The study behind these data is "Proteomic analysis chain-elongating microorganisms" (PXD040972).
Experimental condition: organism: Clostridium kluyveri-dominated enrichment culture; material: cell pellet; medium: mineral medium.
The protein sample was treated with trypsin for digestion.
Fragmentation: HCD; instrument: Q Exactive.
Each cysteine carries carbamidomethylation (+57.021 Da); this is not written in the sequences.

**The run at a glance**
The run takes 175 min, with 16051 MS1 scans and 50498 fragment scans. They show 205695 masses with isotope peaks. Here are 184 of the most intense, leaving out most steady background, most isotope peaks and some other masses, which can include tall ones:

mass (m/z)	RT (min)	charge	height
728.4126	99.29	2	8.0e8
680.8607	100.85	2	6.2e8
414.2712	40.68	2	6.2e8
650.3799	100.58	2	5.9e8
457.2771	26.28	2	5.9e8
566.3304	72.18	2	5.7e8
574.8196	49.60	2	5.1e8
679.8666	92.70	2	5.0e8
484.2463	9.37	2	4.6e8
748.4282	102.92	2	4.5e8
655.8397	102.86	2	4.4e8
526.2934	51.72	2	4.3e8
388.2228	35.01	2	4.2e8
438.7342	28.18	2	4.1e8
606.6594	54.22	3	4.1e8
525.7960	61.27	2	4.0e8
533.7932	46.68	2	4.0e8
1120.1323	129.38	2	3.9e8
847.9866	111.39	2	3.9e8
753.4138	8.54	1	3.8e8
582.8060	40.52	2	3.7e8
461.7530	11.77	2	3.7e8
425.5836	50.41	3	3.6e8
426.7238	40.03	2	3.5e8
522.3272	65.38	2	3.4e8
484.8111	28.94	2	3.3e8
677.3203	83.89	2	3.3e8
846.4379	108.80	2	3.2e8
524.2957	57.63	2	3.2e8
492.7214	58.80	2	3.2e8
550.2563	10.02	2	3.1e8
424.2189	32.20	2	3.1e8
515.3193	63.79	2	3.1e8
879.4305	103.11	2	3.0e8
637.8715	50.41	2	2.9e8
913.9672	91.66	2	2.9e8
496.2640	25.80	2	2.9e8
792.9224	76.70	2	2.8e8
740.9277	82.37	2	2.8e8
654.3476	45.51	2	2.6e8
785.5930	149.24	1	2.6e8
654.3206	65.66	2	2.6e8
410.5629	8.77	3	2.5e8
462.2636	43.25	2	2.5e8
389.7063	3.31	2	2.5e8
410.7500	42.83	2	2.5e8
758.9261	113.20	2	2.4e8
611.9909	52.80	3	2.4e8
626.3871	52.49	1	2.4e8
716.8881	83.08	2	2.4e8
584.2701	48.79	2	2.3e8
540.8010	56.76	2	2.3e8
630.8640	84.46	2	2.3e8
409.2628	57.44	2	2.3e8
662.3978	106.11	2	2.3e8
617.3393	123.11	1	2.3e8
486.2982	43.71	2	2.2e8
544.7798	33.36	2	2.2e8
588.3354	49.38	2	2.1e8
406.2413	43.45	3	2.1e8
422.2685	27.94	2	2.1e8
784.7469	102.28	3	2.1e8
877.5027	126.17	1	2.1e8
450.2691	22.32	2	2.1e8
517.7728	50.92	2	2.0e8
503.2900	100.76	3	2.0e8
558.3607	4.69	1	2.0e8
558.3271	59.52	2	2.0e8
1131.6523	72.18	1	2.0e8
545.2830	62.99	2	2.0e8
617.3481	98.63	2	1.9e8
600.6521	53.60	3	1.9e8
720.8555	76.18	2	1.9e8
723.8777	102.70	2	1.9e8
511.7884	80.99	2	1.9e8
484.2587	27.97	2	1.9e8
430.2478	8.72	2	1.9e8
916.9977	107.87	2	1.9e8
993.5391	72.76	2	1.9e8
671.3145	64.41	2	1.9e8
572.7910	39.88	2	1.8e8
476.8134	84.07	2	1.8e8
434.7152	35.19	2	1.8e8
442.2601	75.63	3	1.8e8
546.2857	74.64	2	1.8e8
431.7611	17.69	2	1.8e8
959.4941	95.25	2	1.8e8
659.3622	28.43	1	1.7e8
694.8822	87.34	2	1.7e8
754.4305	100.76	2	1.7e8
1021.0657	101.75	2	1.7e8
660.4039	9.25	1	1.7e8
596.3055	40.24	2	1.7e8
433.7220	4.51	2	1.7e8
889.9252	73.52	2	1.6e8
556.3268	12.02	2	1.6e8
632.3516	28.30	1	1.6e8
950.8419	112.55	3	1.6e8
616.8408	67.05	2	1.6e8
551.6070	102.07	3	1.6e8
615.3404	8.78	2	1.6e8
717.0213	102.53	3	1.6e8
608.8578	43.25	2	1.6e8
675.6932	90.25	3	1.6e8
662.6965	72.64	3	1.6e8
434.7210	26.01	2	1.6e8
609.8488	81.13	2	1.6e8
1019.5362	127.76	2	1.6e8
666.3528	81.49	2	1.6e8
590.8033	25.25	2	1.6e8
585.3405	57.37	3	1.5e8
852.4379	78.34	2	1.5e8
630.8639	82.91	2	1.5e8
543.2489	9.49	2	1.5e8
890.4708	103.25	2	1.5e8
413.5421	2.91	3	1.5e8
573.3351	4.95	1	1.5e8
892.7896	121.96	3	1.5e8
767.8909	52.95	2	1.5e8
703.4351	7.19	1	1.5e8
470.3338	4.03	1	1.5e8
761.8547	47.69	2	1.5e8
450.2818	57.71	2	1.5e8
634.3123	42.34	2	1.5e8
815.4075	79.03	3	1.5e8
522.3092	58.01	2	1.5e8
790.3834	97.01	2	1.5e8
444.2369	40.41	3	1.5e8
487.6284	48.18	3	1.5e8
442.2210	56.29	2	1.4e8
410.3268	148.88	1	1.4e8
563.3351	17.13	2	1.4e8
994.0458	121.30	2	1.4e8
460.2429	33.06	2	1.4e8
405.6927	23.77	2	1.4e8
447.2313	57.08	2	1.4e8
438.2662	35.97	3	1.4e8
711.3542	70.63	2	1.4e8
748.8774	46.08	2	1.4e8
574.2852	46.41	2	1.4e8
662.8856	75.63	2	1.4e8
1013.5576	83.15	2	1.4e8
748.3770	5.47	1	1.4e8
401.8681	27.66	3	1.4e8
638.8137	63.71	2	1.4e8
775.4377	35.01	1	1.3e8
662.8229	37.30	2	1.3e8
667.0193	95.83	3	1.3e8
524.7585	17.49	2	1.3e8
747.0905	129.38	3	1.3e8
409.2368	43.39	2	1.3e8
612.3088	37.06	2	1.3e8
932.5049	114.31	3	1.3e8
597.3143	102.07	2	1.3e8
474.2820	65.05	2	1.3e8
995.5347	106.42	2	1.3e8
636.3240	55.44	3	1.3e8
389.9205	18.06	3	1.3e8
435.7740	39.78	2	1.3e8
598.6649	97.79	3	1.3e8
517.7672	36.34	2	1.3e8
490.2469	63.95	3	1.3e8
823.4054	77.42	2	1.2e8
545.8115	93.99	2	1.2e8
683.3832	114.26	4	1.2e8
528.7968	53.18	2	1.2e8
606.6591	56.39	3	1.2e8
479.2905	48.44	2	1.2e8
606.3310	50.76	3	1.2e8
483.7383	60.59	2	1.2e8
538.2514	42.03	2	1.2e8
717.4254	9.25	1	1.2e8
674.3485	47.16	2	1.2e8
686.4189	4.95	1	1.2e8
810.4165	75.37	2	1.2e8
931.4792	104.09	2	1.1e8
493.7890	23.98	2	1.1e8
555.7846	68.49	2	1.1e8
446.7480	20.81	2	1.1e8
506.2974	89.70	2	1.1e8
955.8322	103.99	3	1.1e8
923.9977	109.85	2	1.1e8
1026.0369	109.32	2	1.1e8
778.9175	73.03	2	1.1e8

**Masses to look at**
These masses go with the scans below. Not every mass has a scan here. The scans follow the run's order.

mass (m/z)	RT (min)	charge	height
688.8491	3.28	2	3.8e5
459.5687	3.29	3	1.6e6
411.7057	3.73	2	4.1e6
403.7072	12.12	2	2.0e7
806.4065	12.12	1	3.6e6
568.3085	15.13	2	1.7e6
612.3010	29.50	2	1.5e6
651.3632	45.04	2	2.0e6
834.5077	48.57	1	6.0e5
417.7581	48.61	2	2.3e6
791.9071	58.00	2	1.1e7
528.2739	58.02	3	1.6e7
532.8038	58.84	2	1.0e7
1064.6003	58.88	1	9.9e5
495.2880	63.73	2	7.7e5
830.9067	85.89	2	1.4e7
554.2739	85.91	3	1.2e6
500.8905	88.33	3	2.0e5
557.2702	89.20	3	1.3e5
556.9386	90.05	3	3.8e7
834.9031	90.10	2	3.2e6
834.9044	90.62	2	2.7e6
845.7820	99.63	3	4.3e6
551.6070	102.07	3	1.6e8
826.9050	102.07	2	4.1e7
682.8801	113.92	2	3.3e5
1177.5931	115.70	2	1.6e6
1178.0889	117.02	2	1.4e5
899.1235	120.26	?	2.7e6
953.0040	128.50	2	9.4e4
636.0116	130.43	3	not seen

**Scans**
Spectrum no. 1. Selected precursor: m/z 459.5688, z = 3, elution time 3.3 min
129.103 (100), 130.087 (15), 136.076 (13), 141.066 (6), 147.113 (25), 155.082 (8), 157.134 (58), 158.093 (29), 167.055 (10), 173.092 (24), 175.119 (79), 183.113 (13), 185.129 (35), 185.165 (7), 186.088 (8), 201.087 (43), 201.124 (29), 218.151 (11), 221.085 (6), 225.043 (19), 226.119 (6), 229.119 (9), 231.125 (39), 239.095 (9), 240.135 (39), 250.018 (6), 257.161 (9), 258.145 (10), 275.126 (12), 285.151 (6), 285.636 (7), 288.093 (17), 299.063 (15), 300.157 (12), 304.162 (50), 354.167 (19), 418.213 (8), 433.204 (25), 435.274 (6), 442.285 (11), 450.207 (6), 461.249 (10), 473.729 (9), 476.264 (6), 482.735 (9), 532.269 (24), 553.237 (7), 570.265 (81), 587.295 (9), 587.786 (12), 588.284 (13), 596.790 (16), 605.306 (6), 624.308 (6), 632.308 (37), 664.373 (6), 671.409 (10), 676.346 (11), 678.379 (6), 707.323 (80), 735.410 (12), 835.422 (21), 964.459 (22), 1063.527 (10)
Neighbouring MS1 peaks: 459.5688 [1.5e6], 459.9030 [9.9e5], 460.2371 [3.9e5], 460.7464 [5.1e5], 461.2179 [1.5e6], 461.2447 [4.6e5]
Fragment assignments: 175.119 [y1 +R]; 304.162 [y2 +E]; 433.204 [y3 +E]; 570.265 [y4 +H]; 285.636 [y4(2+)]; 707.323 [y5 +H]; 354.167 [y5(2+)]; 835.422 [y6 +K]; 418.213 [y6(2+)]; 964.459 [y7 +E]; 482.735 [y7(2+)]; 1063.527 [y8 +V]; 532.269 [y8(2+)]; 596.790 [y9(2+) +E]; 632.308 [y10(2+) +A]; 185.129 [b2 +IA]; 158.093 [y1-17]; 553.237 [y4-17]; 473.729 [y7-18(2+)]; 587.786 [y9-18(2+)]; 157.134 [a2]; 173.092 [int. AE-28]; 201.087 [int. AE]; 201.124 [int. EV-28]; 229.119 [int. EV]; 240.135 [int. EK-18]; 258.145 [int. EK]; 275.126 [int. HH]; 300.157 [int. AEV]; 588.284 [y9-18(2+) M+1]
ID: IAEVEKHHEER [0.99]

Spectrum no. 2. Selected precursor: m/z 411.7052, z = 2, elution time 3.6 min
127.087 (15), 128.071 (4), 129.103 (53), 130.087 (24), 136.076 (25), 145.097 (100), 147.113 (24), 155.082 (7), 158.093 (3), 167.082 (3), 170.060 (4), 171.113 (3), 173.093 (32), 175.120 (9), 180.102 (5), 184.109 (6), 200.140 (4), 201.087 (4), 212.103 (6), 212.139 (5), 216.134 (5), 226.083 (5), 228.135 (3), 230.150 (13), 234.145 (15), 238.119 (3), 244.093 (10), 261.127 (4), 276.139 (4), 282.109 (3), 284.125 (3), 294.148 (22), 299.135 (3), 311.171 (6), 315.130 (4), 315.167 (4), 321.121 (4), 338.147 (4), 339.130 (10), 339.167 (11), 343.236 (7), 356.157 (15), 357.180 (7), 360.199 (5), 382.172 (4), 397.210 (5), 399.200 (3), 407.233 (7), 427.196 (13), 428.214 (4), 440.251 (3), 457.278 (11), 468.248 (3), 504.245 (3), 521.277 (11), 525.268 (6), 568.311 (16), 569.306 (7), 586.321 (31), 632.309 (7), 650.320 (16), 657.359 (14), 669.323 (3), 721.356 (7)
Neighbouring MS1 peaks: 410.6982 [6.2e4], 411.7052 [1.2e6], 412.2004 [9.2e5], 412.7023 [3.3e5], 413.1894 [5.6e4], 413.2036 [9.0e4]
Fragment assignments: 147.113 [y1 +K]; 294.148 [y2 +M(+15.99)]; 407.233 [y3 +L]; 521.277 [y4 +N]; 650.320 [y5 +E]; 721.356 [y6 +A]; 173.093 [b2 +TA]; 129.103 [y1-18]; 130.087 [y1-17]; 230.150 [y2-64]; 276.139 [y2-18]; 343.236 [y3-64]; 457.278 [y4-64]; 504.245 [y4-17]; 586.321 [y5-64]; 632.309 [y5-18]; 657.359 [y6-64]; 155.082 [b2-18]; 284.125 [b3-18]; 145.097 [a2]; 315.130 [int. AEN]; 339.167 [int. ENL-18]; 357.180 [int. ENL]; 428.214 [int. AENL]
ID: TAENLM(+15.99)K [0.99]

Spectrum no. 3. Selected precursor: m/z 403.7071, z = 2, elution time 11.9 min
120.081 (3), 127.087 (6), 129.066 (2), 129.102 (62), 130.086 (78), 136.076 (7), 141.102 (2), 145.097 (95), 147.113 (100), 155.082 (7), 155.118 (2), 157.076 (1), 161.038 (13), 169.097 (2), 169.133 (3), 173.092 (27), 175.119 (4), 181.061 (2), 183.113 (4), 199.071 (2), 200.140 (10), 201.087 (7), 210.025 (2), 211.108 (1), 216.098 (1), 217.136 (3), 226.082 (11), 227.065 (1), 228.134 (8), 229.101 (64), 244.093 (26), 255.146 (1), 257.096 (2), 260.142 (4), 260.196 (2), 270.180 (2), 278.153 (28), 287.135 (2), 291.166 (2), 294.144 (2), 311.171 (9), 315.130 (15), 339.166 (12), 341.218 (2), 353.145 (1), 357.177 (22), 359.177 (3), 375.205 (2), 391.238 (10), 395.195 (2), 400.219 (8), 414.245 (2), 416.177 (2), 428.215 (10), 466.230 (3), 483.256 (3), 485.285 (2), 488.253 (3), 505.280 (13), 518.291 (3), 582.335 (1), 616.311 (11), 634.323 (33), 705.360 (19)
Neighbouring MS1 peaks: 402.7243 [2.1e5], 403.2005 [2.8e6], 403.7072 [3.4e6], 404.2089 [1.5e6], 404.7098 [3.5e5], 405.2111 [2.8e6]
Against scan 2, this peptide measures about 16.00 Da lighter. Recurring here: scan 2's b2 and y1. Moved by the same mass: that scan's y2 to 278.153, y3 to 391.238, y4 to 505.280, y5 to 634.323, y6 to 705.360.
Fragment assignments: 147.113 [y1 +K]; 278.153 [y2 +M]; 391.238 [y3 +L]; 505.280 [y4 +N]; 634.323 [y5 +E]; 705.360 [y6 +A]; 173.092 [b2 +TA]; 416.177 [b4 +EN]; 129.102 [y1-18]; 130.086 [y1-17]; 260.142 [y2-18]; 488.253 [y4-17]; 616.311 [y5-18]; 155.082 [b2-18]; 145.097 [a2]; 395.195 [parent-17(2+)]; 200.140 [int. NL-28]; 201.087 [int. AE]; 216.098 [int. EN-28]; 226.082 [int. EN-18]; 228.134 [int. NL]; 244.093 [int. EN]; 315.130 [int. AEN]; 339.166 [int. ENL-18]; 357.177 [int. ENL]; 359.177 [int. NLM]; 428.215 [int. AENL]
ID: TAENLMK [0.99]

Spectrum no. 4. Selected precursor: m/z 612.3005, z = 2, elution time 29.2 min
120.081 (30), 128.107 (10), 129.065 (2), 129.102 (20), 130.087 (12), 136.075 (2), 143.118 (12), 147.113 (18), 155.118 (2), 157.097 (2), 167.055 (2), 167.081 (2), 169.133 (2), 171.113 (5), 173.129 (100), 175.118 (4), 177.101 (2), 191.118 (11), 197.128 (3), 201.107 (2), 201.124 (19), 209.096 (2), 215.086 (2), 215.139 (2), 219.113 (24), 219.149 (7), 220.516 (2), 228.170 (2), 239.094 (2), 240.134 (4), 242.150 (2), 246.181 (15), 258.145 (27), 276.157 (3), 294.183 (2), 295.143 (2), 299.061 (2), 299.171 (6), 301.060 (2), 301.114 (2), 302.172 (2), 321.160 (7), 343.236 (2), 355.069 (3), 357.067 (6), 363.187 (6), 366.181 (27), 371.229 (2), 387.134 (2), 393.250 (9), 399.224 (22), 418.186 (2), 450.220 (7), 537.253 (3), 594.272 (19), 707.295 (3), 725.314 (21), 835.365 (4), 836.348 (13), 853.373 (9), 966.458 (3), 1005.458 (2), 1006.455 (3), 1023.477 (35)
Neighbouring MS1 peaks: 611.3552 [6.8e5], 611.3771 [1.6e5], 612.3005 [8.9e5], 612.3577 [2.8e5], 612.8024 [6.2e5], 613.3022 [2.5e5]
Fragment assignments: 147.113 [y1 +K]; 276.157 [y2 +E]; 363.187 [y3 +S]; 450.220 [y4 +S]; 537.253 [y5 +S]; 594.272 [y6 +G]; 725.314 [y7 +M]; 853.373 [y8 +Q]; 966.458 [y9 +L]; 1023.477 [y10 +G]; 201.124 [b2 +TV]; 258.145 [b3 +G]; 371.229 [b4 +L]; 129.102 [y1-18]; 130.087 [y1-17]; 835.365 [y8-18]; 836.348 [y8-17]; 418.186 [y8-18(2+)]; 1006.455 [y10-17]; 240.134 [b3-18]; 173.129 [a2]; 343.236 [a4]; 143.118 [int. GL-28]; 157.097 [int. VG]; 171.113 [int. GL]; 242.150 [int. LQ]; 299.171 [int. GLQ]
ID: TVGLQMGSSSEK [0.99]

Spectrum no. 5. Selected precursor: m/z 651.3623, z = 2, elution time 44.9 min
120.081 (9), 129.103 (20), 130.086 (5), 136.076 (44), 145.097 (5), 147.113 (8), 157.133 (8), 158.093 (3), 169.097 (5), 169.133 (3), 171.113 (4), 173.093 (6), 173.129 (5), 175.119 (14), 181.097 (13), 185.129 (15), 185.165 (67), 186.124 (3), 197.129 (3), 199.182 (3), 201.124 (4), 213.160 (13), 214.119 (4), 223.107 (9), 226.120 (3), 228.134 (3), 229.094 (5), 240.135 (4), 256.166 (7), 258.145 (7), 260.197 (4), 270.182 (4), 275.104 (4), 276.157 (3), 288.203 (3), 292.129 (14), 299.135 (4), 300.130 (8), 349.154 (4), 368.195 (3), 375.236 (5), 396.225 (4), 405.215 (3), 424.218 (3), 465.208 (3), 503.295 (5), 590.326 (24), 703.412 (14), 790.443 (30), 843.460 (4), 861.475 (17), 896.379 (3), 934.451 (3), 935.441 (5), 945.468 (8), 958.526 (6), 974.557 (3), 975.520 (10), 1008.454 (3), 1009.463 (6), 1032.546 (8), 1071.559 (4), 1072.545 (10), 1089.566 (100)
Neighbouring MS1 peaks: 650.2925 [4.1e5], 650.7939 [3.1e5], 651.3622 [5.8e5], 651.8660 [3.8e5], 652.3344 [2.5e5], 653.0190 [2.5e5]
Fragment assignments: 175.119 [y1 +R]; 288.203 [y2 +I]; 375.236 [y3 +S]; 503.295 [y4 +Q]; 590.326 [y5 +S]; 703.412 [y6 +I]; 790.443 [y7 +S]; 861.475 [y8 +A]; 975.520 [y9 +N]; 1032.546 [y10 +G]; 1089.566 [y11 +G]; 213.160 [b2 +VI]; 270.182 [b3 +G]; 158.093 [y1-17]; 1071.559 [y11-18]; 1072.545 [y11-17]; 424.218 [b5-17]; 185.165 [a2]; 171.113 [int. IG]; 173.129 [int. SI-28]; 201.124 [int. SI]; 228.134 [int. IGG]; 229.094 [int. GGN]; 300.130 [int. GGNA]
ID: VIGGNASISQSIR [0.99]

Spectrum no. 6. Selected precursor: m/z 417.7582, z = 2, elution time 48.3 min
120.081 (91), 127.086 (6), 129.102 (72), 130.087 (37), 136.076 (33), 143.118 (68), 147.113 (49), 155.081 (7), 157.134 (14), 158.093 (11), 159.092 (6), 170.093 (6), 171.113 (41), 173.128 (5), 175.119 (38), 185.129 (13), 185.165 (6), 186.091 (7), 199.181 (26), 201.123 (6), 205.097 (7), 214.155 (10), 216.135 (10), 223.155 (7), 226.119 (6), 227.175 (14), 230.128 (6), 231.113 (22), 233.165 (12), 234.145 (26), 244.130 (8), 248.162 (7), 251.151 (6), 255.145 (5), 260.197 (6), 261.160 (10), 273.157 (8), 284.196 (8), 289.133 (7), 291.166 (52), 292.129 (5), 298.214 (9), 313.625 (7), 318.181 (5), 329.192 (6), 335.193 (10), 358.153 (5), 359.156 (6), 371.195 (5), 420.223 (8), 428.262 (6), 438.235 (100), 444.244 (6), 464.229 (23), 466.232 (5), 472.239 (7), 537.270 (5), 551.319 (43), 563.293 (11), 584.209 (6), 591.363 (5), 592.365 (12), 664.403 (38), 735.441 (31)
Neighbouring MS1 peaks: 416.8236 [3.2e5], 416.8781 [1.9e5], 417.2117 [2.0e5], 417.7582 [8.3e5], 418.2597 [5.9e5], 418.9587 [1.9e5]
Fragment assignments: 147.113 [y1 +K]; 234.145 [y2 +S]; 291.166 [y3 +G]; 438.235 [y4 +F]; 551.319 [y5 +I]; 664.403 [y6 +I]; 735.441 [y7 +A]; 171.113 [b2 +VA]; 284.196 [b3 +I]; 129.102 [y1-18]; 130.087 [y1-17]; 216.135 [y2-18]; 273.157 [y3-18]; 420.223 [y4-18]; 143.118 [a2]; 157.134 [int. AI-28]; 185.129 [int. AI]; 199.181 [int. II-28]; 205.097 [int. FG]; 227.175 [int. II]; 233.165 [int. IF-28]; 261.160 [int. IF]; 292.129 [int. FGS]; 298.214 [int. AII]; 318.181 [int. IFG]; 120.081 [immonium F]
ID: VAIIFGSK [0.99]

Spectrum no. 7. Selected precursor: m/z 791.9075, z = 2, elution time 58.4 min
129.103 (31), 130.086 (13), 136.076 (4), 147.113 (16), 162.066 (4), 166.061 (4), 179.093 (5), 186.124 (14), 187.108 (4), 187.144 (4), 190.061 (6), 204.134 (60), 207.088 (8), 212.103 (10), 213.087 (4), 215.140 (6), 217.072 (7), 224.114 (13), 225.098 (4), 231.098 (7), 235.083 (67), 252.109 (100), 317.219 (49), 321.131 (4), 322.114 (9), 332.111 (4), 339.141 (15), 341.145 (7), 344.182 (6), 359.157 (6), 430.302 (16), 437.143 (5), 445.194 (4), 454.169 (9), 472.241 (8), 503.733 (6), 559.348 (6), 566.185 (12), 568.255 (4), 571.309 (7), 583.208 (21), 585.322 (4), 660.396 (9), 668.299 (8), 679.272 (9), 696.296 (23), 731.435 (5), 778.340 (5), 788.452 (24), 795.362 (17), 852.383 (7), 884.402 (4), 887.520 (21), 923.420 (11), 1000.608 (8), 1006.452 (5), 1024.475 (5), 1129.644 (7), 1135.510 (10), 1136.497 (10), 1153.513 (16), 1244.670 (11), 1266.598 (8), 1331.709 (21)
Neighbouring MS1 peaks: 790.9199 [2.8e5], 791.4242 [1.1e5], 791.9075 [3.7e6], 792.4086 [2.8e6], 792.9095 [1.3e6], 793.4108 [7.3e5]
Fragment assignments: 147.113 [y1 +K]; 204.134 [y2 +G]; 317.219 [y3 +I]; 430.302 [y4 +I]; 559.348 [y5 +E]; 660.396 [y6 +T]; 731.435 [y7 +A]; 788.452 [y8 +G]; 887.520 [y9 +V]; 1000.608 [y10 +I]; 1129.644 [y11 +E]; 1244.670 [y12 +D]; 1331.709 [y13 +S]; 252.109 [b2 +NH]; 339.141 [b3 +S]; 454.169 [b4 +D]; 583.208 [b5 +E]; 696.296 [b6 +I]; 795.362 [b7 +V]; 852.383 [b8 +G]; 923.420 [b9 +A]; 1024.475 [b10 +T]; 1153.513 [b11 +E]; 1266.598 [b12 +I]; 129.103 [y1-18]; 130.086 [y1-17]; 186.124 [y2-18]; 187.108 [y2-17]; 235.083 [b2-17]; 321.131 [b3-18]; 322.114 [b3-17]; 437.143 [b4-17]; 566.185 [b5-17]; 679.272 [b6-17]; 778.340 [b7-17]; 1006.452 [b10-18]; 503.733 [b10-18(2+)]; 1135.510 [b11-18]; 1136.497 [b11-17]; 568.255 [b11-18(2+)]; 224.114 [a2]; 668.299 [a6]; 207.088 [int. HS-18]; 213.087 [int. TE-18]; 225.098 [int. HS]; 231.098 [int. TE]; 332.111 [int. SDE]; 344.182 [int. TEI]; 359.157 [int. GATE]; 445.194 [int. SDEI]
ID: NHSDEIVGATEIIGK [0.99]

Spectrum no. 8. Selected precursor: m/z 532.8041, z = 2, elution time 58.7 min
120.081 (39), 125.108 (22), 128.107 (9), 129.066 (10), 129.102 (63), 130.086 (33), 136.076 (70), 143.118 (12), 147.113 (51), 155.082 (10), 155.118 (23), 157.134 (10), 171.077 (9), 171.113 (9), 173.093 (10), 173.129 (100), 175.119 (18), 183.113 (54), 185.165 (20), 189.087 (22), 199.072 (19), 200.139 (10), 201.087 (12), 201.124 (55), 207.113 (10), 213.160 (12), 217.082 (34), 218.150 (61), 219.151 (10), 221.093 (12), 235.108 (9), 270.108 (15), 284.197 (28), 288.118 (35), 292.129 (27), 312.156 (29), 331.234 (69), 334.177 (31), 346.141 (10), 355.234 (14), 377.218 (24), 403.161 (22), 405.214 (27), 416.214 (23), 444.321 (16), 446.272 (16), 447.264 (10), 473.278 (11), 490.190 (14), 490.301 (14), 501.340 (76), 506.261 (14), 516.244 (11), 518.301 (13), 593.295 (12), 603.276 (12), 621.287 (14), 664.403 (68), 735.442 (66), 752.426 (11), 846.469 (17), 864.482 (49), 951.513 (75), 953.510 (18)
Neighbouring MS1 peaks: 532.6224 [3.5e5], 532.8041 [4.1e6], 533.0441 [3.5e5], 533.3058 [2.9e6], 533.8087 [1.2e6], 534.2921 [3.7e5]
Fragment assignments: 147.113 [y1 +K]; 218.150 [y2 +A]; 331.234 [y3 +L]; 444.321 [y4 +L]; 501.340 [y5 +G]; 664.403 [y6 +Y]; 735.442 [y7 +A]; 864.482 [y8 +E]; 951.513 [y9 +S]; 201.124 [b2 +LS]; 621.287 [b6]; 129.102 [y1-18]; 130.086 [y1-17]; 200.139 [y2-18]; 846.469 [y8-18]; 183.113 [b2-18]; 312.156 [b3-18]; 603.276 [b6-18]; 173.129 [a2]; 593.295 [a6]; 143.118 [int. GL-28]; 171.113 [int. GL]; 173.093 [int. EA-28]; 189.087 [int. SE-28]; 199.072 [int. SE-18]; 201.087 [int. EA]; 207.113 [int. AY-28]; 217.082 [int. SE]; 221.093 [int. YG]; 235.108 [int. AY]; 270.108 [int. SEA-18]; 284.197 [int. GLL]; 288.118 [int. SEA]; 292.129 [int. AYG]; 334.177 [int. YGL]; 355.234 [int. GLLA]; 405.214 [int. AYGL]; 447.264 [int. YGLL]; 136.076 [immonium Y]
ID: LSEAYGLLAK [0.99]

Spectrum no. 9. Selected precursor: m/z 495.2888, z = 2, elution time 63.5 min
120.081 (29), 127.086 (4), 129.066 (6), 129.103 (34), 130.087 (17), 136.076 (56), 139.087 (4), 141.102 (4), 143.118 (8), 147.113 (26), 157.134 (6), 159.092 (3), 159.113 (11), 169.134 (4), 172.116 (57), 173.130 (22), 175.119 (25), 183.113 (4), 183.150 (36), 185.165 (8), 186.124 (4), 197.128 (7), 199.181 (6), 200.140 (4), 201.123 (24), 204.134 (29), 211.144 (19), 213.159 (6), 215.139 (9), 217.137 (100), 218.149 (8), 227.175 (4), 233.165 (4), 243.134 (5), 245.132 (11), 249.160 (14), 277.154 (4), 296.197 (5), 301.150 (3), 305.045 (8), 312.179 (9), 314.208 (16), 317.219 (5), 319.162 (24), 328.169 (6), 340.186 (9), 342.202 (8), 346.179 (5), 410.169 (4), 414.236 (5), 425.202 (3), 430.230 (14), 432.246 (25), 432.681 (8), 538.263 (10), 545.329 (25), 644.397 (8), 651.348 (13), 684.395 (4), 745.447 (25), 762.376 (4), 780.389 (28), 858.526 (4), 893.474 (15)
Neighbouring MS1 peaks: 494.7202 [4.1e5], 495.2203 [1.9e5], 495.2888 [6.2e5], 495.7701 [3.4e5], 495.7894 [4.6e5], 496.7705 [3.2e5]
Fragment assignments: 147.113 [y1 +K]; 204.134 [y2 +G]; 319.162 [y3 +D]; 432.246 [y4 +L]; 545.329 [y5 +I]; 644.397 [y6 +V]; 745.447 [y7 +T]; 858.526 [y8 +I]; 245.132 [b2 +MI]; 346.179 [b3 +T]; 129.103 [y1-18]; 130.087 [y1-17]; 186.124 [y2-18]; 301.150 [y3-18]; 414.236 [y4-18]; 328.169 [b3-18]; 217.137 [a2]; 296.197 [int. ITV-18]; 314.208 [int. ITV]; 342.202 [int. ILD]
ID: MITVILDGK [0.99]

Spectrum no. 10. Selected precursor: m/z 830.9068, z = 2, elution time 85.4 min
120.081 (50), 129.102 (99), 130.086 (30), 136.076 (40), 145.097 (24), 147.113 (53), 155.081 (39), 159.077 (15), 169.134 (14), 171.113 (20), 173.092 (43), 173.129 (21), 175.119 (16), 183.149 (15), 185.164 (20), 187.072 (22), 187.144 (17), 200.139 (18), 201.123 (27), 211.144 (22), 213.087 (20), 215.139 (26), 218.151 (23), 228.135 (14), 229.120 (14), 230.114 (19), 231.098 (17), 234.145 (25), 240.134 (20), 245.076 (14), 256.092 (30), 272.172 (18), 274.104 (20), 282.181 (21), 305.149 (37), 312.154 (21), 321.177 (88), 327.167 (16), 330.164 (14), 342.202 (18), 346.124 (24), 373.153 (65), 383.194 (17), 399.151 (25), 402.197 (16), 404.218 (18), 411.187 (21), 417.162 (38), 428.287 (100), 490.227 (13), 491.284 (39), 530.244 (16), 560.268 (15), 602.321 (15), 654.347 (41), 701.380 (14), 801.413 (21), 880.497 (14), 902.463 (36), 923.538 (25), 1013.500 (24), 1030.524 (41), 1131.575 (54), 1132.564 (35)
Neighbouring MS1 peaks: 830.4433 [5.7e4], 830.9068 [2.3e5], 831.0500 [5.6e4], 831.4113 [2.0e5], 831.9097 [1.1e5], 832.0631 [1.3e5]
Fragment assignments: 147.113 [y1 +K]; 234.145 [y2 +S]; 321.177 [y3 +S]; 491.284 [y5 +GI]; 654.347 [y6 +Y]; 801.413 [y7 +F]; 902.463 [y8 +T]; 1030.524 [y9 +Q]; 1131.575 [y10 +T]; 173.092 [b2 +AT]; 417.162 [b4 +ED]; 530.244 [b5 +L]; 129.102 [y1-18]; 130.086 [y1-17]; 1013.500 [y9-17]; 155.081 [b2-18]; 399.151 [b4-18]; 145.097 [a2]; 171.113 [int. GI]; 173.129 [int. IS-28]; 187.144 [int. LT-28]; 201.123 [int. IS]; 213.087 [int. TE-18]; 215.139 [int. LT]; 229.120 [int. DL]; 230.114 [int. TQ]; 231.098 [int. TE]; 245.076 [int. ED]; 312.154 [int. DLT-18]; 330.164 [int. DLT]; 346.124 [int. TED]; 120.081 [immonium F]; 136.076 [immonium Y]
ID: ATEDLTQTFYGISSK [0.99]

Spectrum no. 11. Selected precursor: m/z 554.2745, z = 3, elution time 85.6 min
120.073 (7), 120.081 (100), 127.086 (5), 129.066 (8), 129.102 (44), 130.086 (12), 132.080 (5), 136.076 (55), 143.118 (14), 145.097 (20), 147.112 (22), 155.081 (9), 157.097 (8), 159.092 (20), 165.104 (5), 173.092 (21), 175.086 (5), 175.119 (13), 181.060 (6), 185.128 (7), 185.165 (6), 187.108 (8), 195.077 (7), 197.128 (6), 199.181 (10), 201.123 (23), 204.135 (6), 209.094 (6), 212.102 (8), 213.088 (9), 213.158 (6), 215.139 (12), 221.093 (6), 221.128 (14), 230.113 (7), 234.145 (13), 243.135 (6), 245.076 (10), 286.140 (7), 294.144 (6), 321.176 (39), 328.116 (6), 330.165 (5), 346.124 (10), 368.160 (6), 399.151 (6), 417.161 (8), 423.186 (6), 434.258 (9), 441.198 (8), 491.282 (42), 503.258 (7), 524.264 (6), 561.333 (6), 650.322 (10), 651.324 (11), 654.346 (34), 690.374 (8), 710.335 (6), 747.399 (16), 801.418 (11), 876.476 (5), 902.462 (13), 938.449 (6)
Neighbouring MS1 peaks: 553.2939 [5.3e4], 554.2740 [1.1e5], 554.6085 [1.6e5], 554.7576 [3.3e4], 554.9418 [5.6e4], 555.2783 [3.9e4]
Same neutral mass as scan 10, in a different charge state and at about the same time. The peaks in common include scan 10's b4, y1, y2, y3, y5, y6, y7 and y8.
Fragment assignments: 147.112 [y1 +K]; 234.145 [y2 +S]; 321.176 [y3 +S]; 434.258 [y4 +I]; 491.282 [y5 +G]; 654.346 [y6 +Y]; 801.418 [y7 +F]; 902.462 [y8 +T]; 173.092 [b2 +AT]; 417.161 [b4 +ED]; 129.102 [y1-18]; 130.086 [y1-17]; 155.081 [b2-18]; 399.151 [b4-18]; 145.097 [a2]; 197.128 [int. LT-18]; 201.123 [int. IS]; 212.102 [int. TQ-18]; 215.139 [int. LT]; 221.093 [int. YG]; 230.113 [int. TQ]; 245.076 [int. ED]; 328.116 [int. TED-18]; 330.165 [int. DLT]; 346.124 [int. TED]; 368.160 [int. FYG]; 120.081 [immonium F]; 136.076 [immonium Y]
ID: ATEDLTQTFYGISSK [0.99]

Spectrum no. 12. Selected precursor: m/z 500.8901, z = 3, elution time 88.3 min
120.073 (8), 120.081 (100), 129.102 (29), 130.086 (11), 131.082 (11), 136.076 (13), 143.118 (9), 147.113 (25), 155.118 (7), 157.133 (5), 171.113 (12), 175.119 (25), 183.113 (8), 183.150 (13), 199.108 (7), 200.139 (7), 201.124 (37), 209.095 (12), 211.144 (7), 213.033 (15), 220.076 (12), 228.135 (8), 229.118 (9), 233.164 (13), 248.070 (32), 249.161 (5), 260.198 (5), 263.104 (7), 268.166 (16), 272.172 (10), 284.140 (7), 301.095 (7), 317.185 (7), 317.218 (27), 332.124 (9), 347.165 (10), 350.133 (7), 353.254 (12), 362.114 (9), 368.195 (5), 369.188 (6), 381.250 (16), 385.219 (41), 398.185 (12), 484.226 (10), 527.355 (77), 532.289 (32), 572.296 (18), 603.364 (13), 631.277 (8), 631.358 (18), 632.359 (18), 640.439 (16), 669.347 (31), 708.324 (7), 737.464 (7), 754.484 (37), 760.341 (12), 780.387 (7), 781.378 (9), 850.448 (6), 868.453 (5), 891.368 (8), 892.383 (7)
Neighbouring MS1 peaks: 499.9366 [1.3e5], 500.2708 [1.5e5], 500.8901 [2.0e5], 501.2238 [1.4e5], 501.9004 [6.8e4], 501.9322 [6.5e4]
Fragment assignments: 175.119 [y1 +R]; 347.165 [y3 +GD]; 484.226 [y4 +H]; 760.341 [y6 +EF]; 891.368 [y7 +M]; 233.164 [a2]; 120.081 [immonium F]
ID: IFDSFMEFHGDR [0.55]; or something else [0.45]

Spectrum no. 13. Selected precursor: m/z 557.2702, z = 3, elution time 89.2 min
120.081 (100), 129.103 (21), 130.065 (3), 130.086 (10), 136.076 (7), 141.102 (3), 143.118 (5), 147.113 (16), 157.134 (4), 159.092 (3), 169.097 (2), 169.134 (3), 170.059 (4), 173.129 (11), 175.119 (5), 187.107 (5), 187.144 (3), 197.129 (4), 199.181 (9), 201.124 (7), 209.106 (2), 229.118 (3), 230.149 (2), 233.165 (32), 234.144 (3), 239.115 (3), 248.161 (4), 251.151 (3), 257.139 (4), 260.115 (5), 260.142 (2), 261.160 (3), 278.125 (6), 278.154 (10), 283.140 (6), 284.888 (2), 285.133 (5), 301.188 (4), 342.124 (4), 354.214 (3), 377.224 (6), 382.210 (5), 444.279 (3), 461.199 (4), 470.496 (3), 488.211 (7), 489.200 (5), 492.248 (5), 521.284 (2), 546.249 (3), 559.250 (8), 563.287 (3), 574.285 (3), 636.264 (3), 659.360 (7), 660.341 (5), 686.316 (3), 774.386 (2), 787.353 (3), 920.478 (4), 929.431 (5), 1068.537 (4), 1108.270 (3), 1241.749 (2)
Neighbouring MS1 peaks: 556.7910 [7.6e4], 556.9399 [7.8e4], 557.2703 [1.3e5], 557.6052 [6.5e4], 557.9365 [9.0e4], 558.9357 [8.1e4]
Fragment assignments: 147.113 [y1 +K]; 278.154 [y2 +M]; 377.224 [y3 +V]; 492.248 [y4 +N(+0.98)]; 563.287 [y5 +A]; 660.341 [y6 +P]; 774.386 [y7 +N]; 261.160 [b2 +FI]; 129.103 [y1-18]; 130.086 [y1-17]; 260.142 [y2-18]; 233.165 [a2]; 141.102 [int. PA-28]; 169.097 [int. PA]; 257.139 [int. HF-28]; 283.140 [int. NPA]; 285.133 [int. HF]; 342.124 [int. GM(+15.99)H]; 546.249 [int. HFFN]; 120.081 [immonium F]
ID: FIGM(+15.99)HFFNPAN(+0.98)VMK [0.98]

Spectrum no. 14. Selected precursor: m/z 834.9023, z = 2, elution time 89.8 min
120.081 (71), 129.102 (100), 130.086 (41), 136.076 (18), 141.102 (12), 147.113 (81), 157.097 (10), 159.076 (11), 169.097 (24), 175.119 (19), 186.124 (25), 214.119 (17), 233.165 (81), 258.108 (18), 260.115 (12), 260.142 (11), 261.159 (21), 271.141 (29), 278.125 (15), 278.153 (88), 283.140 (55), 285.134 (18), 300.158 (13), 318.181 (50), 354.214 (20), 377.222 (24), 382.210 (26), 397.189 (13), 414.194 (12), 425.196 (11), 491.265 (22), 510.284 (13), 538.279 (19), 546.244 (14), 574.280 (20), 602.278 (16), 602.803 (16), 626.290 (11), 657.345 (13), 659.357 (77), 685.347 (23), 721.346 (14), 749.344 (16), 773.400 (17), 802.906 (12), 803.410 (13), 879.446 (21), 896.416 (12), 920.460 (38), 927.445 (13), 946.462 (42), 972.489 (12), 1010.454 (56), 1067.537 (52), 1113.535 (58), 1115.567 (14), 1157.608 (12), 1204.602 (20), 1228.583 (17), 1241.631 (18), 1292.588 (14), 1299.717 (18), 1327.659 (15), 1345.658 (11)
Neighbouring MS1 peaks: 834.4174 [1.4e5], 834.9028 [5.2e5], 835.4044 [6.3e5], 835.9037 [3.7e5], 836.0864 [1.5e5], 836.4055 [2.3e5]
Relative to scan 13, the neutral mass is about 1.00 Da lighter. The peaks in common include scan 13's b2, y1, y2 and y3. Moved by the same mass: that scan's y6 to 659.357, y7 to 773.400.
Fragment assignments: 147.113 [y1 +K]; 278.153 [y2 +M]; 377.222 [y3 +V]; 491.265 [y4 +N]; 659.357 [y6 +PA]; 773.400 [y7 +N]; 920.460 [y8 +F]; 1067.537 [y9 +F]; 1204.602 [y10 +H]; 602.803 [y10(2+)]; 261.159 [b2 +FI]; 318.181 [b3 +G]; 602.278 [b5 +M(+15.99)H]; 749.344 [b6 +F]; 896.416 [b7 +F]; 1010.454 [b8 +N]; 1292.588 [b11 +PAN]; 129.102 [y1-18]; 130.086 [y1-17]; 260.142 [y2-18]; 538.279 [b5-64]; 685.347 [b6-64]; 946.462 [b8-64]; 1228.583 [b11-64]; 1327.659 [b12-64]; 233.165 [a2]; 574.280 [a5]; 721.346 [a6]; 802.906 [parent-64(2+)]; 141.102 [int. PA-28]; 169.097 [int. PA]; 186.124 [int. NV-28]; 214.119 [int. NV]; 283.140 [int. NPA]; 285.134 [int. HF]; 382.210 [int. PANV]; 546.244 [int. HFFN]; 120.081 [immonium F]; 803.410 [parent-64(2+) M+1]
ID: FIGM(+15.99)HFFNPANVMK [0.99]

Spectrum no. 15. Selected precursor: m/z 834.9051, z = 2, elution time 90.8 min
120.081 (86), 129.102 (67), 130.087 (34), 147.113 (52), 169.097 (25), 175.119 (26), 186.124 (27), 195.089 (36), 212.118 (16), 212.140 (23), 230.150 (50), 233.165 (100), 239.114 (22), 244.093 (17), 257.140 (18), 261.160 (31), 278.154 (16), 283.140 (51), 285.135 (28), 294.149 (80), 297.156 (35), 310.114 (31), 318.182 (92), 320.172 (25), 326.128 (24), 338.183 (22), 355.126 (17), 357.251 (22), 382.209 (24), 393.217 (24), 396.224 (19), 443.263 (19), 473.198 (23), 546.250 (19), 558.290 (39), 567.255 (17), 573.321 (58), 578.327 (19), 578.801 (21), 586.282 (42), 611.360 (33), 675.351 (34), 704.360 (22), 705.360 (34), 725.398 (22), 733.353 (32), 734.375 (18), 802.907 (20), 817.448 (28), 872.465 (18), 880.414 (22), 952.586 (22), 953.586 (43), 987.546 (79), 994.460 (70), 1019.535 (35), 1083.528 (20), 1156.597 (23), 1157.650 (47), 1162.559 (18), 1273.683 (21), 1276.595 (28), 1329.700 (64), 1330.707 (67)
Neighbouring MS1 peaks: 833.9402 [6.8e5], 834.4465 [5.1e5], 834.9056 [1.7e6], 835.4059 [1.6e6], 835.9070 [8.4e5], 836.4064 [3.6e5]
The same precursor as scan 14. A modification may sit on another residue here, which would move the fragments between the two sites. The peaks in common include scan 14's b2, b3 and y1.
Fragment assignments: 147.113 [y1 +K]; 294.149 [y2 +M(+15.99)]; 393.217 [y3 +V]; 675.351 [y6 +PAN]; 1083.528 [y9 +FFN]; 261.160 [b2 +FI]; 318.182 [b3 +G]; 586.282 [b5 +MH]; 733.353 [b6 +F]; 880.414 [b7 +F]; 994.460 [b8 +N]; 1162.559 [b10 +PA]; 1276.595 [b11 +N]; 129.102 [y1-18]; 130.087 [y1-17]; 230.150 [y2-64]; 443.263 [y4-64]; 725.398 [y7-64]; 872.465 [y8-64]; 1019.535 [y9-64]; 1156.597 [y10-64]; 233.165 [a2]; 558.290 [a5]; 705.360 [a6]; 802.907 [parent-64(2+)]; 283.140 [int. NPA]; 326.128 [int. GMH]; 382.209 [int. PANV]; 473.198 [int. GMHF]; 546.250 [int. HFFN]; 120.081 [immonium F]
ID: FIGMHFFNPANVM(+15.99)K [0.99]

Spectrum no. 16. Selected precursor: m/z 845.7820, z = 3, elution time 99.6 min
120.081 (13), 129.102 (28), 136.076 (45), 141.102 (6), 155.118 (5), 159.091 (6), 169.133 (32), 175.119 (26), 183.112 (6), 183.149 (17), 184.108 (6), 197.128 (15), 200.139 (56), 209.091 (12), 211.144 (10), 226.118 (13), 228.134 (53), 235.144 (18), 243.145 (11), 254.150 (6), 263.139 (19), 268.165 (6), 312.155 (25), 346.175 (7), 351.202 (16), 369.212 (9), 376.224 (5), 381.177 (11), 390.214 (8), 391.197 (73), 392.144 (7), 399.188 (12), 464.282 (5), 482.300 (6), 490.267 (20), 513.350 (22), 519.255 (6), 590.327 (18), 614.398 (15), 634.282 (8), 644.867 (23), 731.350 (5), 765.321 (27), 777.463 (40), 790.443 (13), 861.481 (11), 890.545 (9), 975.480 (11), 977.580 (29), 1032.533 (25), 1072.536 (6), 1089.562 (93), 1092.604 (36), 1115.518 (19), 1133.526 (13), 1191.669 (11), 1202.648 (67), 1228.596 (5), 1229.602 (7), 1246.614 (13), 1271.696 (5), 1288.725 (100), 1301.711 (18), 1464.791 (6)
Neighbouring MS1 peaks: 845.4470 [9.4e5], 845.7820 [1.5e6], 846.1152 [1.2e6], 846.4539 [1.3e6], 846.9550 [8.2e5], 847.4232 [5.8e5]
Fragment assignments: 175.119 [y1 +R]; 513.350 [y4 +PIK]; 614.398 [y5 +T]; 777.463 [y6 +Y]; 890.545 [y7 +I]; 977.580 [y8 +S]; 1092.604 [y9 +D]; 1191.669 [y10 +V]; 1288.725 [y11 +P]; 644.867 [y11(2+)]; 243.145 [b2 +NK]; 390.214 [b3 +F]; 519.255 [b4 +E]; 634.282 [b5 +D]; 765.321 [b6 +M]; 1133.526 [b10]; 1246.614 [b11 +I]; 200.139 [y3-17(2+)]; 1271.696 [y11-17]; 226.118 [b2-17]; 1115.518 [b10-18]; 1228.596 [b11-18]; 169.133 [int. PV-28]; 183.149 [int. PI-28]; 197.128 [int. PV]; 211.144 [int. PI]; 268.165 [int. PIG]; 312.155 [int. PVD]; 369.212 [int. PIGT]; 392.144 [int. FED]; 399.188 [int. PVDS]; 482.300 [int. PIGTI]; 120.081 [immonium F]; 136.076 [immonium Y]; 1229.602 [b11-18 M+1]
ID: NKFEDMPIGTIPVDSIYTPIKR at M+1 [0.99]

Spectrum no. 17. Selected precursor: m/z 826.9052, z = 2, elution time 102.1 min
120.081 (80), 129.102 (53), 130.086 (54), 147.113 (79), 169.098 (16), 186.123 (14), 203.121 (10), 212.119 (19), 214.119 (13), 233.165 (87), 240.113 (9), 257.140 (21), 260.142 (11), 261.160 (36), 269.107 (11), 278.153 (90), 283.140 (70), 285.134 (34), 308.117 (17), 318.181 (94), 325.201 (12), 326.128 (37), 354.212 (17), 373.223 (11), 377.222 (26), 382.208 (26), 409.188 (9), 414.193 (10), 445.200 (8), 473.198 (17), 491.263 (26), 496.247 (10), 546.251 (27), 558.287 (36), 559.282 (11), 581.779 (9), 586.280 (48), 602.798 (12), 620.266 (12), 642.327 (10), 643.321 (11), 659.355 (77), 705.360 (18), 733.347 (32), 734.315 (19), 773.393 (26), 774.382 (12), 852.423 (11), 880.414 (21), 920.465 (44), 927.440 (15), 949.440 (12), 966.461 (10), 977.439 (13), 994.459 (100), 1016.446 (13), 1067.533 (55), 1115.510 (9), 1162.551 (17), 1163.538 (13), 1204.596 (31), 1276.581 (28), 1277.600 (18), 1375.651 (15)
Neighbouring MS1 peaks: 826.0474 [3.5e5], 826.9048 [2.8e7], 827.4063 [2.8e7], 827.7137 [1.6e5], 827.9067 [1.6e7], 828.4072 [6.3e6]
Against scan 14, this peptide measures about 15.99 Da lighter. Shared peaks include scan 14's y3, y4, y6, y7, y8, y9, y10 and y10(2+). Moved by the same mass: that scan's b5 to 586.280, b6 to 733.347, b7 to 880.414, b8 to 994.459, b11 to 1276.581.
Fragment assignments: 147.113 [y1 +K]; 278.153 [y2 +M]; 377.222 [y3 +V]; 491.263 [y4 +N]; 659.355 [y6 +PA]; 773.393 [y7 +N]; 920.465 [y8 +F]; 1067.533 [y9 +F]; 1204.596 [y10 +H]; 602.798 [y10(2+)]; 261.160 [b2 +FI]; 318.181 [b3 +G]; 586.280 [b5 +MH]; 733.347 [b6 +F]; 880.414 [b7 +F]; 994.459 [b8 +N]; 1162.551 [b10 +PA]; 581.779 [b10(2+)]; 1276.581 [b11 +N]; 1375.651 [b12 +V]; 129.102 [y1-18]; 130.086 [y1-17]; 260.142 [y2-18]; 642.327 [y6-17]; 977.439 [b8-17]; 233.165 [a2]; 558.287 [a5]; 852.423 [a7]; 966.461 [a8]; 169.098 [int. PA]; 186.123 [int. NV-28]; 214.119 [int. NV]; 257.140 [int. HF-28]; 269.107 [int. MH]; 283.140 [int. NPA]; 285.134 [int. HF]; 326.128 [int. GMH]; 382.208 [int. PANV]; 409.188 [int. FFN]; 473.198 [int. GMHF]; 120.081 [immonium F]
ID: FIGMHFFNPANVMK [0.99]

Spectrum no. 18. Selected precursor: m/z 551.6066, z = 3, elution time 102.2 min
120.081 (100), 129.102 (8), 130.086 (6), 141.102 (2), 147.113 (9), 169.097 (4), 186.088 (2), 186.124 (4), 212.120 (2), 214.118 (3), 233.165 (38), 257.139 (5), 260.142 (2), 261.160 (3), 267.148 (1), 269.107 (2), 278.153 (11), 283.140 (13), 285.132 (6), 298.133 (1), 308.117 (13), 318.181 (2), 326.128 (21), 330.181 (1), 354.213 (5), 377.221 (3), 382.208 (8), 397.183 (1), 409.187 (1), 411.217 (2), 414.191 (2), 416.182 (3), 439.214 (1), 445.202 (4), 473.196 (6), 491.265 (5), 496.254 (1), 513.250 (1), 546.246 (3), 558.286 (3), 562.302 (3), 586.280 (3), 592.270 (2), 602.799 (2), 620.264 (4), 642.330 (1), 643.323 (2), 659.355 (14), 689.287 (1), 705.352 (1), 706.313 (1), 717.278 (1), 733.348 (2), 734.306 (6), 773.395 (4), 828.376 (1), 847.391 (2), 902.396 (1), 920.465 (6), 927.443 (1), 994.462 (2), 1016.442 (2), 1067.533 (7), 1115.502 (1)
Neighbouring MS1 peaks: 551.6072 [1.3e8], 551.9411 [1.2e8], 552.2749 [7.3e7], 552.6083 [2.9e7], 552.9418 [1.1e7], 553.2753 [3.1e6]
Same neutral mass as scan 17, in a different charge state and at about the same time. The peaks in common include that scan's y2, y3, y4, y6, y7, y8, y9 and y10(2+).
Fragment assignments: 147.113 [y1 +K]; 278.153 [y2 +M]; 377.221 [y3 +V]; 491.265 [y4 +N]; 562.302 [y5 +A]; 659.355 [y6 +P]; 330.181 [y6(2+)]; 773.395 [y7 +N]; 920.465 [y8 +F]; 1067.533 [y9 +F]; 602.799 [y10(2+) +H]; 261.160 [b2 +FI]; 318.181 [b3 +G]; 586.280 [b5 +MH]; 733.348 [b6 +F]; 994.462 [b8 +FN]; 129.102 [y1-18]; 130.086 [y1-17]; 260.142 [y2-18]; 642.330 [y6-17]; 233.165 [a2]; 558.286 [a5]; 705.352 [a6]; 141.102 [int. PA-28]; 169.097 [int. PA]; 186.088 [int. AN]; 186.124 [int. NV-28]; 214.118 [int. NV]; 257.139 [int. HF-28]; 269.107 [int. MH]; 283.140 [int. NPA]; 285.132 [int. HF]; 326.128 [int. GMH]; 382.208 [int. PANV]; 397.183 [int. NPAN]; 409.187 [int. FFN]; 439.214 [int. IGMH]; 473.196 [int. GMHF]; 513.250 [int. PANVM]; 546.246 [int. HFFN]; 120.081 [immonium F]
ID: FIGMHFFNPANVMK [0.99]

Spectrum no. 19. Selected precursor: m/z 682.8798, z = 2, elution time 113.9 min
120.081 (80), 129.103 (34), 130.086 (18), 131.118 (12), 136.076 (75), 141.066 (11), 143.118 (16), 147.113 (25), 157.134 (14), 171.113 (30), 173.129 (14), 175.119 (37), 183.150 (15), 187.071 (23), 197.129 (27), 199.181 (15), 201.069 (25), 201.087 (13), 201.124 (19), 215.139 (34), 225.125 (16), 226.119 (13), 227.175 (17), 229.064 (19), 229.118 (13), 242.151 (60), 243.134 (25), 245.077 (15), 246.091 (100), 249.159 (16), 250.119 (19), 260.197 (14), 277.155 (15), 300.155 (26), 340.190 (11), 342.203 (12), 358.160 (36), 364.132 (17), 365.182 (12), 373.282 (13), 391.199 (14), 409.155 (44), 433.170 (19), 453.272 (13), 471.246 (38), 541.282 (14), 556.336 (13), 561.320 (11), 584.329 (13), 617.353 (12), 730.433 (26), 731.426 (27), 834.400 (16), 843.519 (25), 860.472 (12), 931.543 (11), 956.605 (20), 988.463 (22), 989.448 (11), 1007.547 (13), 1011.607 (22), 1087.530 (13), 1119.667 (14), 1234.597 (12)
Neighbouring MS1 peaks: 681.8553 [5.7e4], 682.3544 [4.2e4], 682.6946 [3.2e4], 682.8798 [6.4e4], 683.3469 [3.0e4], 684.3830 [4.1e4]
Fragment assignments: 147.113 [y1 +K]; 260.197 [y2 +I]; 373.282 [y3 +L]; 617.353 [y5 +DE]; 730.433 [y6 +I]; 843.519 [y7 +I]; 956.605 [y8 +L]; 1119.667 [y9 +Y]; 246.091 [b2 +MN]; 409.155 [b3 +Y]; 129.103 [y1-18]; 130.086 [y1-17]; 229.064 [b2-17]; 342.203 [int. IID]; 358.160 [int. IDE]; 391.199 [int. NYL]; 471.246 [int. IIDE]; 136.076 [immonium Y]
ID: MNYLIIDELIK [0.99]

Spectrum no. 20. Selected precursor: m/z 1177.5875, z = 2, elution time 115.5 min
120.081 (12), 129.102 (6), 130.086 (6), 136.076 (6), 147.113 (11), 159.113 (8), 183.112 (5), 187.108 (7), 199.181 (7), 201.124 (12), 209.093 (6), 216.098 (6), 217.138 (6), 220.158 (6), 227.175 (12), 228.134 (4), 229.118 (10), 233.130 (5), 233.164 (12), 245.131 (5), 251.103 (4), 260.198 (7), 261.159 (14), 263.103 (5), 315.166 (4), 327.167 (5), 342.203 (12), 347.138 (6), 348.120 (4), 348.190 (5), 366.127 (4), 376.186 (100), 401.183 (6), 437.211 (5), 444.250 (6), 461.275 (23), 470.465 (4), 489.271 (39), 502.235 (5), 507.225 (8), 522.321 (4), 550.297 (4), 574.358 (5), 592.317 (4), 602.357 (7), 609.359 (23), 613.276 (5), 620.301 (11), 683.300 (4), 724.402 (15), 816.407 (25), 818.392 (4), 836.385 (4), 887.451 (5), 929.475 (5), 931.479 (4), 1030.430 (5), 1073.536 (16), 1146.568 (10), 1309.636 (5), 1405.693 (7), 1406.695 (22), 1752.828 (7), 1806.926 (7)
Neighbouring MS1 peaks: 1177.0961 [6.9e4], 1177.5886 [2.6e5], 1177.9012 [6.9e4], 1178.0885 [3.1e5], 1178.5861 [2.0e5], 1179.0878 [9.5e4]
Fragment assignments: 147.113 [y1 +K]; 260.198 [y2 +I]; 522.321 [y4 +YV]; 609.359 [y5 +S]; 887.451 [y7 +YN(+0.98)]; 1146.568 [y10 +GTT]; 1309.636 [y11 +Y]; 1406.695 [y12 +P]; 1752.828 [y15 +MNT]; 261.159 [b2 +IF]; 376.186 [b3 +D]; 489.271 [b4 +I]; 602.357 [b5 +I]; 129.102 [y1-18]; 130.086 [y1-17]; 233.164 [a2]; 348.190 [a3]; 461.275 [a4]; 574.358 [a5]; 199.181 [int. II-28]; 201.124 [int. DI-28]; 216.098 [int. NT]; 217.138 [int. IM-28]; 227.175 [int. II]; 229.118 [int. DI]; 245.131 [int. IM]; 251.103 [int. SY]; 263.103 [int. FD]; 342.203 [int. DII]; 347.138 [int. MNT]; 348.120 [int. YN(+0.98)S-18]; 366.127 [int. YN(+0.98)S]; 683.300 [int. PYGTTY]; 120.081 [immonium F]; 136.076 [immonium Y]
ID: IFDIIMNTPYGTTYN(+0.98)SYVIK [0.98]

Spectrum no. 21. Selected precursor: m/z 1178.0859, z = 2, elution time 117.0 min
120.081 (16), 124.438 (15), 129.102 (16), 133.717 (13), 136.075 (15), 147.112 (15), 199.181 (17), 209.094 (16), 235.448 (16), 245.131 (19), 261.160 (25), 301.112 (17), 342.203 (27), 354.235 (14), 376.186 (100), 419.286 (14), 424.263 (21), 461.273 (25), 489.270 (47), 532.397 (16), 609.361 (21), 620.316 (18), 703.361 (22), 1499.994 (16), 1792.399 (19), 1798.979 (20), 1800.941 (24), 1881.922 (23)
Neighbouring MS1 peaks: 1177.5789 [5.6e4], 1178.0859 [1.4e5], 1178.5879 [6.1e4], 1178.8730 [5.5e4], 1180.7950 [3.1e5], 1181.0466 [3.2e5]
Fragment assignments: 147.112 [y1 +K]; 609.361 [y5]; 703.361 [y12(2+)]; 261.160 [b2 +IF]; 376.186 [b3 +D]; 489.270 [b4 +I]; 129.102 [y1-18]; 461.273 [a4]; 245.131 [int. IM]; 342.203 [int. DII]; 120.081 [immonium F]; 136.075 [immonium Y]
ID: IFDIIMN(+0.98)TPYGTTYNSYVIK at M+1 [0.50]; or IFDIIMNTPYGTTYN(+0.98)SYVIK at M+1 [0.30]; or something else [0.20]

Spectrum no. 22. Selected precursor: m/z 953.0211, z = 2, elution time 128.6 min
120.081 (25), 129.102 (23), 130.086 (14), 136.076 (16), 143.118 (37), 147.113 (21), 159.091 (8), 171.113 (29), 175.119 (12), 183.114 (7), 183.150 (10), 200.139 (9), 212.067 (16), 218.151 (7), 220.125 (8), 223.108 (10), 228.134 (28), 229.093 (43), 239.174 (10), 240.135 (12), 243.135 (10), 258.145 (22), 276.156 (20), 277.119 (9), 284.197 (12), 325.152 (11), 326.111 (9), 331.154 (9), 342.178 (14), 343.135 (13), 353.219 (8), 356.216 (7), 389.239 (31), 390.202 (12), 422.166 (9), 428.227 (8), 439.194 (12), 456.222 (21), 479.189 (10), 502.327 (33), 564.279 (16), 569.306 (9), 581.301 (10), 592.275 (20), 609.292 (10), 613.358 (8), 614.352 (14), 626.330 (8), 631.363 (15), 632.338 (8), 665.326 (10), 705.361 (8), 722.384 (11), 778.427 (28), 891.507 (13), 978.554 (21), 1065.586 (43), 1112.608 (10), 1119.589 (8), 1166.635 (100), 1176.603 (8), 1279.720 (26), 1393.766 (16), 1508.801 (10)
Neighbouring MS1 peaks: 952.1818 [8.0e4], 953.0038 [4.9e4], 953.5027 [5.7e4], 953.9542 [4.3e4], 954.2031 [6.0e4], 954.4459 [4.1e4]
Fragment assignments: 147.113 [y1 +K]; 276.156 [y2 +E]; 389.239 [y3 +L]; 502.327 [y4 +L]; 631.363 [y5 +E]; 778.427 [y6 +F]; 891.507 [y7 +L]; 978.554 [y8 +S]; 1065.586 [y9 +S]; 1166.635 [y10 +T]; 1279.720 [y11 +I]; 1393.766 [y12 +N]; 171.113 [b2 +GI]; 284.197 [b3 +L]; 626.330 [b6 +NNN]; 129.102 [y1-18]; 130.086 [y1-17]; 258.145 [y2-18]; 613.358 [y5-18]; 609.292 [b6-17]; 722.384 [b7-17]; 143.118 [a2]; 200.139 [int. LN-28]; 228.134 [int. LN]; 229.093 [int. NN]; 243.135 [int. EL]; 277.119 [int. FE]; 342.178 [int. LNN]; 343.135 [int. NNN]; 356.216 [int. ELL]; 390.202 [int. LFE]; 456.222 [int. LNNN]; 120.081 [immonium F]
ID: GILNNNITSSLFELLEK [0.99]

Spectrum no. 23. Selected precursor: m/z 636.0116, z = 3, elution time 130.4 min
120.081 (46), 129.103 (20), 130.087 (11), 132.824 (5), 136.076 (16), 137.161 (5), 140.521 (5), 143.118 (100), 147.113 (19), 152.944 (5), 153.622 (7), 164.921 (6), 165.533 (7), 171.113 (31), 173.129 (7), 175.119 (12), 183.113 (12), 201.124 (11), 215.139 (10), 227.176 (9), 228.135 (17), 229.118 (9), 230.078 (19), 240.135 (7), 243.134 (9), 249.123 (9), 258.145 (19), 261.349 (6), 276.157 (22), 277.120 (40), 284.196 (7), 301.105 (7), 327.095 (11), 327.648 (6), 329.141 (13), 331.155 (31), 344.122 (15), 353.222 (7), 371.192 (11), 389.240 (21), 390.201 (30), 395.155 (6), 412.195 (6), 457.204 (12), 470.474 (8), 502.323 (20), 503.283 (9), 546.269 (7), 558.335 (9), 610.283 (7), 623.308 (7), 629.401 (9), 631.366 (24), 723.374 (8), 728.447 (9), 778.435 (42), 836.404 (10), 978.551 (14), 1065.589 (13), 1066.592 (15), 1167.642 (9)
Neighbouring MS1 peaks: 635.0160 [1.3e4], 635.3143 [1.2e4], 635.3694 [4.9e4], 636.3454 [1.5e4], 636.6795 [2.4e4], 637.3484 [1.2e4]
Fragment assignments: 147.113 [y1 +K]; 276.157 [y2 +E]; 389.240 [y3 +L]; 502.323 [y4 +L]; 631.366 [y5 +E]; 778.435 [y6 +F]; 978.551 [y8 +SL]; 1065.589 [y9 +S]; 171.113 [b2 +GI]; 284.196 [b3 +L]; 129.103 [y1-18]; 130.087 [y1-17]; 258.145 [y2-18]; 610.283 [b6-17]; 723.374 [b7-17]; 143.118 [a2]; 173.129 [int. SL-28]; 183.113 [int. SL-18]; 201.124 [int. SL]; 215.139 [int. IT]; 227.176 [int. IL]; 228.135 [int. NI]; 229.118 [int. LN(+0.98)]; 230.078 [int. N(+0.98)N]; 243.134 [int. EL]; 249.123 [int. FE-28]; 277.120 [int. FE]; 344.122 [int. N(+0.98)NN]; 390.201 [int. LFE]; 457.204 [int. LN(+0.98)NN]; 120.081 [immonium F]; 1066.592 [y9 M+1]
ID: GILN(+0.98)NNITSSLFELLEK [0.40]; or GILNN(+0.98)NITSSLFELLEK [0.30]; or GILNNN(+0.98)ITSSLFELLEK [0.20]

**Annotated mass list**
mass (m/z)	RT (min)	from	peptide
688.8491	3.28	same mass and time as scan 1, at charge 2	IAEVEKHHEER
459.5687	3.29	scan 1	IAEVEKHHEER
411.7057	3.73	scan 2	TAENLM(+15.99)K
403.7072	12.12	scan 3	TAENLMK
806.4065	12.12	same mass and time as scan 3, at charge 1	TAENLMK
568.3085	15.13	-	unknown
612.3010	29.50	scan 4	TVGLQMGSSSEK
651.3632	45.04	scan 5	VIGGNASISQSIR
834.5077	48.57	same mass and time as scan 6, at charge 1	VAIIFGSK
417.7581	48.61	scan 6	VAIIFGSK
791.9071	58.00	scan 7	NHSDEIVGATEIIGK
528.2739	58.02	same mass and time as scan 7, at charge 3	NHSDEIVGATEIIGK
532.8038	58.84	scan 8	LSEAYGLLAK
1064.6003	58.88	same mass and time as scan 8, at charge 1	LSEAYGLLAK
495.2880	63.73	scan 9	MITVILDGK
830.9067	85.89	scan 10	ATEDLTQTFYGISSK
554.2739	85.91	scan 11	ATEDLTQTFYGISSK
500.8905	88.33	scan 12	IFDSFMEFHGDR (uncertain)
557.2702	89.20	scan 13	FIGM(+15.99)HFFNPAN(+0.98)VMK
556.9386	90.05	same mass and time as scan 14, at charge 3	FIGM(+15.99)HFFNPANVMK
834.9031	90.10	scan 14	FIGM(+15.99)HFFNPANVMK
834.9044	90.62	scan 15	FIGMHFFNPANVM(+15.99)K
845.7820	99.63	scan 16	NKFEDMPIGTIPVDSIYTPIKR at M+1
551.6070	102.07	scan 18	FIGMHFFNPANVMK
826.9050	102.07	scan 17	FIGMHFFNPANVMK
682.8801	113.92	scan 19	MNYLIIDELIK
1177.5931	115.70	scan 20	IFDIIMNTPYGTTYN(+0.98)SYVIK
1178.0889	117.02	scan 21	IFDIIMN(+0.98)TPYGTTYNSYVIK at M+1 (uncertain)
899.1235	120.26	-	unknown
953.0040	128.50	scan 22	GILNNNITSSLFELLEK
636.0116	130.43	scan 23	GILN(+0.98)NNITSSLFELLEK (uncertain)